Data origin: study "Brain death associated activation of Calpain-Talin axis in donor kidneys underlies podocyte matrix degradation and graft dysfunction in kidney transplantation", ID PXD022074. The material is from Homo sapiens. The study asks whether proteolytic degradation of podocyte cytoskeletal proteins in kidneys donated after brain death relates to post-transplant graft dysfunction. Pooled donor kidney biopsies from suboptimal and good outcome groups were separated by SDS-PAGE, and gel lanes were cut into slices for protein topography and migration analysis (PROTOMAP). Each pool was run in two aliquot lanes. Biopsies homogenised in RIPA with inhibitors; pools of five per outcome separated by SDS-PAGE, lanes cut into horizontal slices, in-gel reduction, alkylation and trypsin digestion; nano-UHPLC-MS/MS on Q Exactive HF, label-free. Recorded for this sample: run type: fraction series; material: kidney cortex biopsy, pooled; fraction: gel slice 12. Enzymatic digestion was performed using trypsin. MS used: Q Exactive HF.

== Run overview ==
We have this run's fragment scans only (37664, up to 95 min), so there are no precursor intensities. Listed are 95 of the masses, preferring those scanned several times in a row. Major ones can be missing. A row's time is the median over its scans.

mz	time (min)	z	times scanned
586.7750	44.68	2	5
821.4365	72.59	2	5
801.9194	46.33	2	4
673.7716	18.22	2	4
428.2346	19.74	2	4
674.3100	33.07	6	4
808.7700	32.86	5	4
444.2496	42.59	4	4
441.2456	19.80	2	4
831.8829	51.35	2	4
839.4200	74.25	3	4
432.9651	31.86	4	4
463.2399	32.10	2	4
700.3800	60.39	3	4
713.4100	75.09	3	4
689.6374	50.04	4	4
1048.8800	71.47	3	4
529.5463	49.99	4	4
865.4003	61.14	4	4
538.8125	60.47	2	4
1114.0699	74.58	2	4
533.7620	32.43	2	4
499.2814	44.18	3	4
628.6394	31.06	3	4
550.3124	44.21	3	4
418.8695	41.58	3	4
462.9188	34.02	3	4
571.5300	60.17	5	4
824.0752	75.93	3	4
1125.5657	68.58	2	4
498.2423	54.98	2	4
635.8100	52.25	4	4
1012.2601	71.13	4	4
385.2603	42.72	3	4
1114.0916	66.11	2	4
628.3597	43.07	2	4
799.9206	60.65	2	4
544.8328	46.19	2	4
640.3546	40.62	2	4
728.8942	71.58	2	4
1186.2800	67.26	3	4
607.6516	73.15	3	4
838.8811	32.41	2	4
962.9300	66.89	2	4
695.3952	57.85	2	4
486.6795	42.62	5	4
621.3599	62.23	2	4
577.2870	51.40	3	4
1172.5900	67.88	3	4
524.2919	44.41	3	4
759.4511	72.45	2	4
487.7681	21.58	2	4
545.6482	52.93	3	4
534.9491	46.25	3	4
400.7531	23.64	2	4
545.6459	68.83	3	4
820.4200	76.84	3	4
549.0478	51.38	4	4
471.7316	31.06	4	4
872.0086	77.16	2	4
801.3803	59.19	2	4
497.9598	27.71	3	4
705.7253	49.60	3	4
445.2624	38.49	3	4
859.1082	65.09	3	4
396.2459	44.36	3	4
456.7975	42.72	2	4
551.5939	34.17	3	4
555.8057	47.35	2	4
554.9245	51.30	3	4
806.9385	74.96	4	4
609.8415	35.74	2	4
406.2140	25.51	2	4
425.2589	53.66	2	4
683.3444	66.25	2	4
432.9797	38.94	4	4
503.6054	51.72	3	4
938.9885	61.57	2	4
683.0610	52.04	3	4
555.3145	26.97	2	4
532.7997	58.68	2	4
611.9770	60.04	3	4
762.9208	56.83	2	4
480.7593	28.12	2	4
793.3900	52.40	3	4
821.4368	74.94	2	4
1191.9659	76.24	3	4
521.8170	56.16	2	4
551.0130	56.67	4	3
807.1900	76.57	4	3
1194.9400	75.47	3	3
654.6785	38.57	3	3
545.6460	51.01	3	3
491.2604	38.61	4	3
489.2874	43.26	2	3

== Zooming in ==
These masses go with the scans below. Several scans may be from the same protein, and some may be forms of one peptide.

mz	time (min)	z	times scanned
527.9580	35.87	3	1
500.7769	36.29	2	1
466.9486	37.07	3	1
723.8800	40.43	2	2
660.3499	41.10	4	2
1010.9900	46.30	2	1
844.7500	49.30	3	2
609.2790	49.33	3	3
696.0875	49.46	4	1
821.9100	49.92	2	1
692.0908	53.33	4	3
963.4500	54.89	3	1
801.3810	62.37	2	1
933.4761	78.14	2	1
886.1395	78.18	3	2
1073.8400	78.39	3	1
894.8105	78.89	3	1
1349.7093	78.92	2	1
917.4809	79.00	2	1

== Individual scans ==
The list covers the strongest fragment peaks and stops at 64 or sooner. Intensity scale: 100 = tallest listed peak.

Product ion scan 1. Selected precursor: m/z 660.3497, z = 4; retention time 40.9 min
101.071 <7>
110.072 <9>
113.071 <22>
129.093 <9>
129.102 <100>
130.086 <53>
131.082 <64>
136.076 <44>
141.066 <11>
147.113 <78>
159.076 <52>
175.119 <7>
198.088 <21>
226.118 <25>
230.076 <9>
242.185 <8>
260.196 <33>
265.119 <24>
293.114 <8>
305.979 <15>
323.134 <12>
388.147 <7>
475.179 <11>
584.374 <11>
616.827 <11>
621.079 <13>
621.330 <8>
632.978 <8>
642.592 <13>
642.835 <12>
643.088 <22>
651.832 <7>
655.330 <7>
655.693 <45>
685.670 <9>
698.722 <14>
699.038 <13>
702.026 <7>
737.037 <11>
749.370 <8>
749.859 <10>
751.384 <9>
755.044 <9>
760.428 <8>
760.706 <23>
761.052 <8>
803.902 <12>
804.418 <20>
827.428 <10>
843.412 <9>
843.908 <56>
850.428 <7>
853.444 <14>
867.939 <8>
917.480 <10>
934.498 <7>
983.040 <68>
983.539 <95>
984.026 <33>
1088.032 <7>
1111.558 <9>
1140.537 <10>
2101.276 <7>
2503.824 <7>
Ion assignments: imm Q (101.071); imm H (110.072); y1-H2O (129.102); y1-NH3 (130.086); a2 (131.082); imm Y (136.076); b2-H2O (141.066); y1 (147.113); b2 (159.076); b3-H2O (198.088); internal PQ (226.118); internal ND (230.076); y2-H2O (242.185); y2 (260.196); internal GTND (388.147); y5 (584.374); y17+++ (655.693); b19+++ (685.670); y12++ (760.428); b21+++ (760.706); y22+++ (827.428); y16++ (934.498); y17++ (983.040); y17++ isotope (983.539)
Match: ASGTNDKPGGPHYILRW[+15.9949]TSPQVIK
Assignment confidence: unlikely, 35%
Next best: none found

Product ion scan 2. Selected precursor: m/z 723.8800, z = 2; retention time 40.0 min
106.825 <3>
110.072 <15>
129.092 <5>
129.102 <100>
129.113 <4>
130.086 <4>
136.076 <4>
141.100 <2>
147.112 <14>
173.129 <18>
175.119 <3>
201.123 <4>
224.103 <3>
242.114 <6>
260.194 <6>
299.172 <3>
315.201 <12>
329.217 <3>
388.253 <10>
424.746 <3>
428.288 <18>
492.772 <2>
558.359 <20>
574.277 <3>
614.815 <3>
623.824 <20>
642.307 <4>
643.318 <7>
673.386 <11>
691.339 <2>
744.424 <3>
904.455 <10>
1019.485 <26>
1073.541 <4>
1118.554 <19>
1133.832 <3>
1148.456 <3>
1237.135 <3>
Ion assignments: y1-H2O (129.102); y1-NH3 (130.086); y1 (147.112); a2 (173.129); b2 (201.123); y2 (260.194); internal GIGA (299.172); b3 (329.217); y4 (388.253); b4 (428.288); y6 (558.359); y12-H2O++ (614.815); y12++ (623.824); b13-NH3++ (642.307); y7 (673.386); y8 (744.424); y9 (904.455); y10 (1019.485); y11 (1118.554)
Match: SLKVDC[+57.0215]AN[+0.9840]GIGALK
Assignment confidence: confident, 99%
Next best: none found

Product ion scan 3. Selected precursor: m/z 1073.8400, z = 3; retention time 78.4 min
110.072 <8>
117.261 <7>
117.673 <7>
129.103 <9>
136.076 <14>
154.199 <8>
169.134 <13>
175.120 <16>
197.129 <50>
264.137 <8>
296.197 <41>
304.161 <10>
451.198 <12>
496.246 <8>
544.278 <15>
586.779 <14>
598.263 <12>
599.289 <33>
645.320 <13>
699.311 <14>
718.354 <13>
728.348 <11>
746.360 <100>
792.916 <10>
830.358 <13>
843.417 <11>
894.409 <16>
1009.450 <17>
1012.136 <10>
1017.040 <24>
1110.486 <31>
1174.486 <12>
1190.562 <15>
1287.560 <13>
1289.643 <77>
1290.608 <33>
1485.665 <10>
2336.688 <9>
Ion assignments: imm H (110.072); imm Y (136.076); internal VP-CO (169.134); y1 (175.120); internal VP (197.129); internal VPV (296.197); y2 (304.161); y3 (451.198); internal PPSYV (544.278); b11-H2O++ (586.779); y4 (598.263); b6 (599.289); b12++ (645.320); y5 (699.311); b7-H2O (728.348); b7 (746.360); b15++ (792.916); y6 (830.358); b8 (843.417); y7-CH4SO (894.409); y9-CH4SO (1110.486); y9 (1174.486); b11 (1190.562); y10 (1287.560); b12 (1289.643)
Match: HSGGFIFPPSYVPVVMSELTDQMTFM[+15.9949]ER via the M+1 peak
Assignment confidence: probable, 90%
Next best: none found

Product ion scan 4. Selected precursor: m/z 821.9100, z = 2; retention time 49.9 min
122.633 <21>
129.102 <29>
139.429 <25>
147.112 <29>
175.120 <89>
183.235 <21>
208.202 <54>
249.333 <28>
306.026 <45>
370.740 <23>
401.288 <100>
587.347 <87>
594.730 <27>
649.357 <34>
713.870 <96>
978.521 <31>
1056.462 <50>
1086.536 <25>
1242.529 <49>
Ion assignments: y1 (175.120); y3 (401.288); y5 (587.347); y10++ (649.357); y11++ (713.870); y8 (978.521); b8 (1056.462); b10 (1242.529)
Match: SEERYYIDADLLR
Assignment confidence: confident, 99%
Next best: none found

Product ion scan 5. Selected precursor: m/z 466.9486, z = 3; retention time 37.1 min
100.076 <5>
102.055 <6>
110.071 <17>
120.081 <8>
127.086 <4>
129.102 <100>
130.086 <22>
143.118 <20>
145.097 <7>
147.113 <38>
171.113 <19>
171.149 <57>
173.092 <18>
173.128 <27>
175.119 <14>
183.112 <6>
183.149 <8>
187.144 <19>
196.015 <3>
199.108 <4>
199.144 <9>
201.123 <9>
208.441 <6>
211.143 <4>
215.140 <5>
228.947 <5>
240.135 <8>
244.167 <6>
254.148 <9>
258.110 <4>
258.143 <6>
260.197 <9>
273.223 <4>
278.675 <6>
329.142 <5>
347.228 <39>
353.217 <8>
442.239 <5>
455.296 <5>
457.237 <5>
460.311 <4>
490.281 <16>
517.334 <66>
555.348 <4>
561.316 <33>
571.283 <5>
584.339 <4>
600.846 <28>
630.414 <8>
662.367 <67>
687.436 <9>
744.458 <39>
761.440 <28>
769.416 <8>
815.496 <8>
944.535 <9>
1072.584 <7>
Ion assignments: imm E (102.055); y1-H2O (129.102); y1-NH3 (130.086); internal GL-CO (143.118); y1 (147.113); internal GL (171.113); a2 (171.149); internal IS-CO (173.128); internal IS-H2O (183.112); b2 (199.144); internal IS (201.123); internal GIS-H2O (240.135); internal QE (258.110); internal GIS (258.143); y2 (260.197); internal QEA (329.142); y3 (347.228); b4 (455.296); internal KQEA (457.237); y4 (460.311); y5 (517.334); b12-H2O++ (561.316); b5 (584.339); y12++ (600.846); y6 (630.414); y7 (687.436); y8 (744.458); b8 (769.416); y9 (815.496); y10 (944.535); y11 (1072.584)
Match: VVKQEAGGLGISIK
Assignment confidence: confident, 99%
Next best: none found

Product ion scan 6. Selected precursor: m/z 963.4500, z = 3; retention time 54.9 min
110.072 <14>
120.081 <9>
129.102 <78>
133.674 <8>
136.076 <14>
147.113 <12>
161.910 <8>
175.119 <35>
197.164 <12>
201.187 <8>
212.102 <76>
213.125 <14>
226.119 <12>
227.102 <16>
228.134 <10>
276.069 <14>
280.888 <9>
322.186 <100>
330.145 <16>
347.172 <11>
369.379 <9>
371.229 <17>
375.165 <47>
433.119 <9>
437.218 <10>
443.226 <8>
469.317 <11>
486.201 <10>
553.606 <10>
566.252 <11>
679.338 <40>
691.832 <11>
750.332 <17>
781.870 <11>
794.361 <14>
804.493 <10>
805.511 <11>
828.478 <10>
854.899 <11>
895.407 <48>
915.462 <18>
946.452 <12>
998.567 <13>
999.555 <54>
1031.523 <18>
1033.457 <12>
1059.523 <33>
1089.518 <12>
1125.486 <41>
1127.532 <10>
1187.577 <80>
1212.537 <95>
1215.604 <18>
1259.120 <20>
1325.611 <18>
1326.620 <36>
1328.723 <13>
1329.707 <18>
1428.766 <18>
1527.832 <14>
Ion assignments: no assignments
Match: no confident match

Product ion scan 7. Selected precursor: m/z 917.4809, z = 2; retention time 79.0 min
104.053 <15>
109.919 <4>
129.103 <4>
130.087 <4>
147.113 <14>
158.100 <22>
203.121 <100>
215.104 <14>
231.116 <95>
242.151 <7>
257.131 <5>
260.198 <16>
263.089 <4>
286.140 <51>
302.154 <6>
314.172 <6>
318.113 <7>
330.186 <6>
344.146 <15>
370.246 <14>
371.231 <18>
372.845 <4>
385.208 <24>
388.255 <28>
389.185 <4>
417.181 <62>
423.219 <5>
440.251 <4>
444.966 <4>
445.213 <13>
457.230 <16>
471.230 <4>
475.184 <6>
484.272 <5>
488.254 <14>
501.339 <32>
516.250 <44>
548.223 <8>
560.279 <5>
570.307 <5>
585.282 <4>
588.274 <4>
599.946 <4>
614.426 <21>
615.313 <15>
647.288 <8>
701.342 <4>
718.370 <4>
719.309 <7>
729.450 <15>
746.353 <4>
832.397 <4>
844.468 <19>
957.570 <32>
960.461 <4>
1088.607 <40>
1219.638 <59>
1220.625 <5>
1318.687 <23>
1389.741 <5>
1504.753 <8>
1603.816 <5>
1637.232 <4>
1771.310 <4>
Ion assignments: imm M (104.053); y1-H2O (129.103); y1-NH3 (130.087); y1 (147.113); a2 (203.121); internal VD (215.104); b2 (231.116); internal LQ (242.151); y2 (260.198); internal MM (263.089); internal VDA (286.140); internal AVM (302.154); internal VVD (314.172); b3 (330.186); internal LDD (344.146); y3-H2O (370.246); y3-NH3 (371.231); internal VVDA (385.208); y3 (388.255); internal DAVM (417.181); b4 (445.213); internal LDDL (457.230); internal MLDD (475.184); a5 (488.254); y4 (501.339); b5 (516.250); y5 (614.426); b6 (615.313); y6 (729.450); b7 (746.353); y7 (844.468); y8 (957.570); y9 (1088.607); y10 (1219.638); y11 (1318.687); y12 (1389.741); y13 (1504.753); y14 (1603.816)
Match: MVVDAVMMLDDLLQLK
Assignment confidence: confident, 99%
Next best: none found

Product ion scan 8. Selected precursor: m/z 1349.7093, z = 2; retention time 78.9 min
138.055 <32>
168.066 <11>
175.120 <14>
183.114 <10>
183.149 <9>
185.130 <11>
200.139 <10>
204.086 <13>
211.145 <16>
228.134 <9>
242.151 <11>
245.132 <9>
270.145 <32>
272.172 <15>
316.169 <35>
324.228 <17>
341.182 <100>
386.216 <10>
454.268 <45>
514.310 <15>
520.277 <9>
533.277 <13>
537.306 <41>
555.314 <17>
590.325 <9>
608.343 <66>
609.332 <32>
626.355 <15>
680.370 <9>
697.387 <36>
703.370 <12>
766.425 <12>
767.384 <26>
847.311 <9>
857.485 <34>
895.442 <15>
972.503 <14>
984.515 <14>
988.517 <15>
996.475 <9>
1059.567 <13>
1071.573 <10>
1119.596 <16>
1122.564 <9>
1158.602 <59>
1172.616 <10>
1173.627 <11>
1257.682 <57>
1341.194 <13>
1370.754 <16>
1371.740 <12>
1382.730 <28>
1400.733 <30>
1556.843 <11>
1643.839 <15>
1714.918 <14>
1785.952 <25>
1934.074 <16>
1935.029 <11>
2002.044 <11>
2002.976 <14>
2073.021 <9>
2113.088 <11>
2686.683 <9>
Ion assignments: y1 (175.120); internal AL (185.130); a2 (242.151); b2 (270.145); y2 (272.172); b3 (341.182); y3 (386.216); b4 (454.268); y4 (514.310); b5-H2O (537.306); b5 (555.314); b6-H2O (608.343); b6-NH3 (609.332); b6 (626.355); b7-NH3 (680.370); b7 (697.387); b8-NH3 (767.384); y7 (857.485); b9-H2O (895.442); y8 (972.503); b10 (984.515); y9 (1071.573); y10 (1158.602); y11 (1257.682); precursor-NH3++ (1341.194); y12 (1370.754); y15 (1714.918); y16 (1785.952); y18 (2002.044)
Match: [+42.0106]-INALTAASEAAC[+57.0215]LIVSVDETIKNPR
Assignment confidence: probable, 90%
Next best: none found

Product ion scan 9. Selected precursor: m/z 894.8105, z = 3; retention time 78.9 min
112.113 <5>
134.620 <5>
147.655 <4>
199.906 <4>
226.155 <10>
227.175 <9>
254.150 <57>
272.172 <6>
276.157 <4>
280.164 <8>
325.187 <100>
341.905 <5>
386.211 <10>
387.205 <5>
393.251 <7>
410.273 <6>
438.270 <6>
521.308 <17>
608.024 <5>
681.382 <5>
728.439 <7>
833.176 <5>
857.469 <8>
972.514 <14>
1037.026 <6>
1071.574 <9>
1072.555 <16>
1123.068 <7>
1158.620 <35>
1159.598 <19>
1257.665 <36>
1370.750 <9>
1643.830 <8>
Relative to scan 8, the neutral mass is about 15.99 Da lighter. Shared peaks include scan 8's y2, y3, y7, y8, y9, y10, y11 and y12. Shifted by that mass: that scan's b2 to 254.150, b3 to 325.187, b4 to 438.270, b7 to 681.382.
Ion assignments: a1 (112.113); a2 (226.155); internal LI (227.175); b2 (254.150); y2 (272.172); b3 (325.187); y3 (386.211); internal C[+57.0215]LI (387.205); a4 (410.273); b4 (438.270); b5-H2O (521.308); b7 (681.382); y6 (728.439); y7 (857.469); y8 (972.514); y19++ (1037.026); y9 (1071.574); y20++ (1072.555); y21++ (1123.068); y10 (1158.620); y11 (1257.665); y12 (1370.750)
Match: [+26.0157]-INALTAASEAAC[+57.0215]LIVSVDETIKNPR
Assignment confidence: probable, 90%
Next best: none found

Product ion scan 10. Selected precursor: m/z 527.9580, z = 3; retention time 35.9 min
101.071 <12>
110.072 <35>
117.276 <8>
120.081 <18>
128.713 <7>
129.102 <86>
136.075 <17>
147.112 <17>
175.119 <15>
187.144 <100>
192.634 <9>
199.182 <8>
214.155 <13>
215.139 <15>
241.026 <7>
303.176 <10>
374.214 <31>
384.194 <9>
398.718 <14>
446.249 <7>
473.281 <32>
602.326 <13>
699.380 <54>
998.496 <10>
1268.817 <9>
Ion assignments: imm Q (101.071); y1 (175.119); a2 (187.144); b2 (215.139); y3 (303.176); y4 (374.214); y8++ (398.718); y5 (473.281); y6 (602.326); y7 (699.380); y10 (998.496)
Match: TLQIKDSPPEVAGAR
Assignment confidence: confident, 99%
Next best: none found

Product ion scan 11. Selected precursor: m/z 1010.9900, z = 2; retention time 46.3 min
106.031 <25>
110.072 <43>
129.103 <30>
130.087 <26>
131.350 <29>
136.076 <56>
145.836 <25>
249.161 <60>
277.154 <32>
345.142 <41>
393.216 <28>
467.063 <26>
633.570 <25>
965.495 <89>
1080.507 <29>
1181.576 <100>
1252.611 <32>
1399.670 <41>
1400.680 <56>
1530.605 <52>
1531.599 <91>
Ion assignments: no assignments
Match: not identified

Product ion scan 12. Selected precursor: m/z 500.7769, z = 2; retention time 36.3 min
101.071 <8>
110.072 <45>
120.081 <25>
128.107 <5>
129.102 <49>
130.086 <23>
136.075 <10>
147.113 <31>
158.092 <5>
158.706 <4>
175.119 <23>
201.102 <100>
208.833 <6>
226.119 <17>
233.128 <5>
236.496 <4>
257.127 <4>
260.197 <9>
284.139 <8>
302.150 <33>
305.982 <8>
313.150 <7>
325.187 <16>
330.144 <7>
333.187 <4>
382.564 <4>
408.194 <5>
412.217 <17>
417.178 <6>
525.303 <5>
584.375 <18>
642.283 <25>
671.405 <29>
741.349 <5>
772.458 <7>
Ion assignments: imm Q (101.071); y1-H2O (129.102); y1-NH3 (130.086); y1 (147.113); a1 (201.102); internal PQ (226.119); y2 (260.197); a2 (302.150); internal SPQ (313.150); internal PQV (325.187); b2 (330.144); internal SPQV (412.217); b3 (417.178); y5 (584.375); b5 (642.283); y6 (671.405); b6 (741.349); y7 (772.458)
Match: [+42.0106]-WTSPQVIK
Assignment confidence: probable, 90%
Next best: none found

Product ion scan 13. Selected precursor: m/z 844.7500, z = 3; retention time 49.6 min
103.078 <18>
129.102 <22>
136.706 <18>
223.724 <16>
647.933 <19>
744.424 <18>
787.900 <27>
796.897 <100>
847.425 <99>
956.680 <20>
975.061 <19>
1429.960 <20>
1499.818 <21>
Ion assignments: no assignments
Match: none found

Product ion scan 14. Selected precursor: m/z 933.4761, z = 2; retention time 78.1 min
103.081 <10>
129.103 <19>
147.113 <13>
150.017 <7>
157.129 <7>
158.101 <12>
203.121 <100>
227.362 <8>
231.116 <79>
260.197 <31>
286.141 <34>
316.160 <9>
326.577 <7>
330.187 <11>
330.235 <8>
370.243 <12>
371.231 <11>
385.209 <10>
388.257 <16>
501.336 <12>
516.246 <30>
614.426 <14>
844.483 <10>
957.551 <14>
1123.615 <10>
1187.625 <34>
Compared with scan 7, the neutral mass is about 31.99 Da heavier. Recurring here: scan 7's b5, y1, y2, y3, y4, y5, y7 and y8.
Ion assignments: y1-H2O (129.103); y1 (147.113); a2 (203.121); b2 (231.116); y2 (260.197); internal VDA (286.141); b3 (330.187); y3-H2O (370.243); y3-NH3 (371.231); internal VVDA (385.209); y3 (388.257); y4 (501.336); b5 (516.246); y5 (614.426); y7 (844.483); y8 (957.551)
Match: MVVDAVM[+15.9949]M[+15.9949]LDDLLQLK
Assignment confidence: confident, 99%
Next best: none found

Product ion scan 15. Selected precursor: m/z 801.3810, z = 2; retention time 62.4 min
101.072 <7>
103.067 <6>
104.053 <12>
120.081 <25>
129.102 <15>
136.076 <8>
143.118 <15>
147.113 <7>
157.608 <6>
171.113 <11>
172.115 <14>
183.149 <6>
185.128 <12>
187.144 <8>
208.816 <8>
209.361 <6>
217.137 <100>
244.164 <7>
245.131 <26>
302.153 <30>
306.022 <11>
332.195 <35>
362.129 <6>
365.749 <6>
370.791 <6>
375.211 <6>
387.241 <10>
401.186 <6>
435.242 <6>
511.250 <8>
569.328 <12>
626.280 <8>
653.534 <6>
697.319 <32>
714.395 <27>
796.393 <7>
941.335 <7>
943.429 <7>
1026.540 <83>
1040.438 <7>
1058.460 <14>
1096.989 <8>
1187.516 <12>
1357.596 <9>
Ion assignments: imm M (104.053); imm F (120.081); y1-H2O (129.102); imm Y (136.076); internal IG-CO (143.118); y1 (147.113); internal IG (171.113); a2 (217.137); b2 (245.131); b3 (302.153); y4 (511.250); y5 (626.280); y6 (697.319); y7 (796.393); y9 (1058.460); y10 (1187.516)
Match: MIGLEDFVADNYSK
Assignment confidence: confident, 99%
Next best: none found

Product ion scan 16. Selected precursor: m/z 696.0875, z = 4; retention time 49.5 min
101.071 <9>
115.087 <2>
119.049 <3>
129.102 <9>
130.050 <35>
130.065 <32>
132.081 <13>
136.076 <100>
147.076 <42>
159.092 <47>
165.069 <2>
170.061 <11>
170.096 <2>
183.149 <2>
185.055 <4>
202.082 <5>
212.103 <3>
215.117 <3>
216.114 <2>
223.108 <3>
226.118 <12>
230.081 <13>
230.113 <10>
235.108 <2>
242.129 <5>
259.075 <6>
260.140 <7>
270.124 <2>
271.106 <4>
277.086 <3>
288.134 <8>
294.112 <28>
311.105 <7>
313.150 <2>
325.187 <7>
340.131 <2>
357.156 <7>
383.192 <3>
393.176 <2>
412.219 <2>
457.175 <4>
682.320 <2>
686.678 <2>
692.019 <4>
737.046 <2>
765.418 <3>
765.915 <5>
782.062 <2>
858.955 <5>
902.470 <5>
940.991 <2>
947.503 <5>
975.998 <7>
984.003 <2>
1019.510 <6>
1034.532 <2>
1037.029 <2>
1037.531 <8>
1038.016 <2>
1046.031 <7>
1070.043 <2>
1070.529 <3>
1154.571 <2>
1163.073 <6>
Ion assignments: imm Q (101.071); y1-NH3 (130.050); imm Y (136.076); y1 (147.076); imm W (159.092); internal PQ (226.118); y2-CH4SO (230.113); internal YA (235.108); a2 (260.140); b2-H2O (270.124); y2-NH3 (277.086); b2 (288.134); y2 (294.112); internal YM[+15.9949] (311.105); internal SPQ (313.150); internal PQV (325.187); b3-H2O (357.156); internal PLGD (383.192); y3-CH4SO (393.176); internal SPQV (412.219); y3 (457.175); b6-NH3 (682.320); b18-H2O++ (1037.029); b18-NH3++ (1037.531); b18++ (1046.031); b20-NH3++ (1154.571)
Match: WTSPQVIKETHKPLGDWSYAYM[+15.9949]Q
Assignment confidence: possible, 60%
Next best: none found

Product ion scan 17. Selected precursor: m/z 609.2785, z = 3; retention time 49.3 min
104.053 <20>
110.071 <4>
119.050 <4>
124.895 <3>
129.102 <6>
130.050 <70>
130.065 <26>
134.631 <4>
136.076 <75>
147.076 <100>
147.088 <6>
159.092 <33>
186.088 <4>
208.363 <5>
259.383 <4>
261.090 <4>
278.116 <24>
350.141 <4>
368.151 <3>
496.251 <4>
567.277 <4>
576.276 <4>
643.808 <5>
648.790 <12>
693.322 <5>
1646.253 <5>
Ion assignments: imm M (104.053); imm H (110.071); y1-NH3 (130.050); imm Y (136.076); y1 (147.076); imm W (159.092); y2-NH3 (261.090); y2 (278.116); b3-H2O (350.141); b3 (368.151); b4 (496.251); b10-H2O++ (567.277); b10++ (576.276); b12++ (693.322)
Match: ETHKPLGDWSYAYMQ
Assignment confidence: probable, 90%
Next best: none found

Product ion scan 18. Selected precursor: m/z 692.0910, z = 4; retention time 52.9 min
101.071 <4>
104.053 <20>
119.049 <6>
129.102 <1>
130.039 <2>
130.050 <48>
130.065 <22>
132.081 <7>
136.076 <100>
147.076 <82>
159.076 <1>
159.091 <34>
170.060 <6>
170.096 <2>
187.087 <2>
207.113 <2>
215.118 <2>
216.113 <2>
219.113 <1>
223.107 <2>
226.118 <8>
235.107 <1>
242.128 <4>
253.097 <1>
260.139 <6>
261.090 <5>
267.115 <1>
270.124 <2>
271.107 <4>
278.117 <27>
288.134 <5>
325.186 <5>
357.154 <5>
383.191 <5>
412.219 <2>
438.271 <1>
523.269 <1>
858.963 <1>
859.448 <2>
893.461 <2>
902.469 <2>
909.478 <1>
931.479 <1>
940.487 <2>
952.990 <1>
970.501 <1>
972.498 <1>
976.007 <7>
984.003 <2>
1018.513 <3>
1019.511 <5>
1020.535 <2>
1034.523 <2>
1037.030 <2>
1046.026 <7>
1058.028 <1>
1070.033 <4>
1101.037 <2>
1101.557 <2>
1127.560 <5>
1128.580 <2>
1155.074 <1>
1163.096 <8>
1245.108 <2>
Compared with scan 17, the neutral mass is about 939.52 Da heavier. Shared peaks include scan 17's y1 and y2. Moved by the same mass, divided by the ion's charge: scan 17's b10++ to 1046.026 (b18++ here), b12++ to 1163.096 (b20++ here).
Ion assignments: imm Q (101.071); imm M (104.053); y1-NH3 (130.050); imm Y (136.076); y1 (147.076); imm W (159.091); internal YA-CO (207.113); internal PQ (226.118); internal YA (235.107); a2 (260.139); y2-NH3 (261.090); b2-H2O (270.124); y2 (278.117); b2 (288.134); internal PQV (325.186); b3-H2O (357.154); internal PLGD (383.191); internal SPQV (412.219); internal PQVI (438.271); b16++ (909.478); b18-H2O++ (1037.030); b18++ (1046.026); b19++ (1127.560); b20++ (1163.096)
Match: WTSPQVIKETHKPLGDWSYAYMQ
Assignment confidence: probable, 90%
Next best: none found

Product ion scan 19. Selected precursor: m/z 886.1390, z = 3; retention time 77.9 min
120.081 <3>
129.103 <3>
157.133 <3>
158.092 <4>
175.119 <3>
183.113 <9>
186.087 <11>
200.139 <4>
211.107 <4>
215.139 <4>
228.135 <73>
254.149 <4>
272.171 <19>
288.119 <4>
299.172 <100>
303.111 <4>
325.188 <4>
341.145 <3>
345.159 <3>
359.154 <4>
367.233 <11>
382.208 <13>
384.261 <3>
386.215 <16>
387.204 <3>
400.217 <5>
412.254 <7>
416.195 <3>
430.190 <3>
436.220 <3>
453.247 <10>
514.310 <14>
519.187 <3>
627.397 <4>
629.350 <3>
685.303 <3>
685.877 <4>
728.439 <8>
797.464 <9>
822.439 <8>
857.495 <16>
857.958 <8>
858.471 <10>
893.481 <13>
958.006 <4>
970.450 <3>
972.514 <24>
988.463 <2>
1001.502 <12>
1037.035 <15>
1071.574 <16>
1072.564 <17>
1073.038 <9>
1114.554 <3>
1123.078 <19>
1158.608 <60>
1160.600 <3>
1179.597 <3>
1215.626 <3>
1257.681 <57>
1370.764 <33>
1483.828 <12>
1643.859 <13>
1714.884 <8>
Against scan 9, the neutral mass is about 26.01 Da lighter. Recurring here: scan 9's y8, y9, y10, y11, y12, y19++, y20++ and y21++. Moved by the same mass: that scan's b2 to 228.135, b3 to 299.172, b4 to 412.254.
Ion assignments: y1-NH3 (158.092); y1 (175.119); internal NA (186.087); a2 (200.139); b2-NH3 (211.107); internal LT (215.139); b2 (228.135); y2 (272.171); internal ASE (288.119); b3 (299.172); internal AAC[+57.0215] (303.111); internal AC[+57.0215]L (345.159); internal AASE (359.154); a4 (384.261); y3 (386.215); internal C[+57.0215]LI (387.204); internal NALT (400.217); b4 (412.254); internal AAC[+57.0215]L (416.195); y4 (514.310); y5 (627.397); y11++ (629.350); y12++ (685.877); y6 (728.439); y14++ (822.439); y7 (857.495); y15++ (857.958); y16++ (893.481); y17++ (958.006); y8 (972.514); y18++ (1001.502); y19++ (1037.035); y9 (1071.574); y20++ (1072.564); y21-NH3++ (1114.554); y21++ (1123.078); y10 (1158.608); y22++ (1179.597); y11 (1257.681); y12 (1370.764); y13 (1483.828); y14 (1643.859); y15 (1714.884)
Match: INALTAASEAAC[+57.0215]LIVSVDETIKNPR
Assignment confidence: confident, 99%
Next best: none found

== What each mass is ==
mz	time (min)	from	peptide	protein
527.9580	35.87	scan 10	TLQIKDSPPEVAGAR	RARS2
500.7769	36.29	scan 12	[+42.0106]-WTSPQVIK	ALDH4A1
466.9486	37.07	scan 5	VVKQEAGGLGISIK	SNTB2
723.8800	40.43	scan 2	SLKVDC[+57.0215]AN[+0.9840]GIGALK	PGM3
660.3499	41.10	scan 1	ASGTNDKPGGPHYILRW[+15.9949]TSPQVIK (only a guess)	ALDH4A1, if the peptide is right
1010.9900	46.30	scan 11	not assigned	-
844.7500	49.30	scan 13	not assigned	-
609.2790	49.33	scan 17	ETHKPLGDWSYAYMQ	ALDH4A1
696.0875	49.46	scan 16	WTSPQVIKETHKPLGDWSYAYM[+15.9949]Q (uncertain)	ALDH4A1, if the peptide is right
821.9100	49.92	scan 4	SEERYYIDADLLR	NUP54
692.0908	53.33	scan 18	WTSPQVIKETHKPLGDWSYAYMQ	ALDH4A1
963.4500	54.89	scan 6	not assigned	-
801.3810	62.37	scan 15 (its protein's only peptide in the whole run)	MIGLEDFVADNYSK	FGGY (rests on one peptide)
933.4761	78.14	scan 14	MVVDAVM[+15.9949]M[+15.9949]LDDLLQLK	CCT7
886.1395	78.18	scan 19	INALTAASEAAC[+57.0215]LIVSVDETIKNPR	CCT7
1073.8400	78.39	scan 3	HSGGFIFPPSYVPVVMSELTDQMTFM[+15.9949]ER via the M+1 peak	UGT2B7
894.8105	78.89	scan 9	[+26.0157]-INALTAASEAAC[+57.0215]LIVSVDETIKNPR	CCT7
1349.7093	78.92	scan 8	[+42.0106]-INALTAASEAAC[+57.0215]LIVSVDETIKNPR	CCT7
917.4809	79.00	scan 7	MVVDAVMMLDDLLQLK	CCT7

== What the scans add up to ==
- Scans 7, 8, 9, 14 and 19: 2 peptides of T-complex protein 1 subunit eta (CCT7, Q99832). These scans cover residues 178-193 and 500-524 of its 543 residues.
- Scans 12, 17 and 18: 3 peptides of Delta-1-pyrroline-5-carboxylate dehydrogenase, mitochondrial (ALDH4A1, P30038). These scans cover residues 541-563 of its 563 residues. Scans 1 and 16 may belong here too.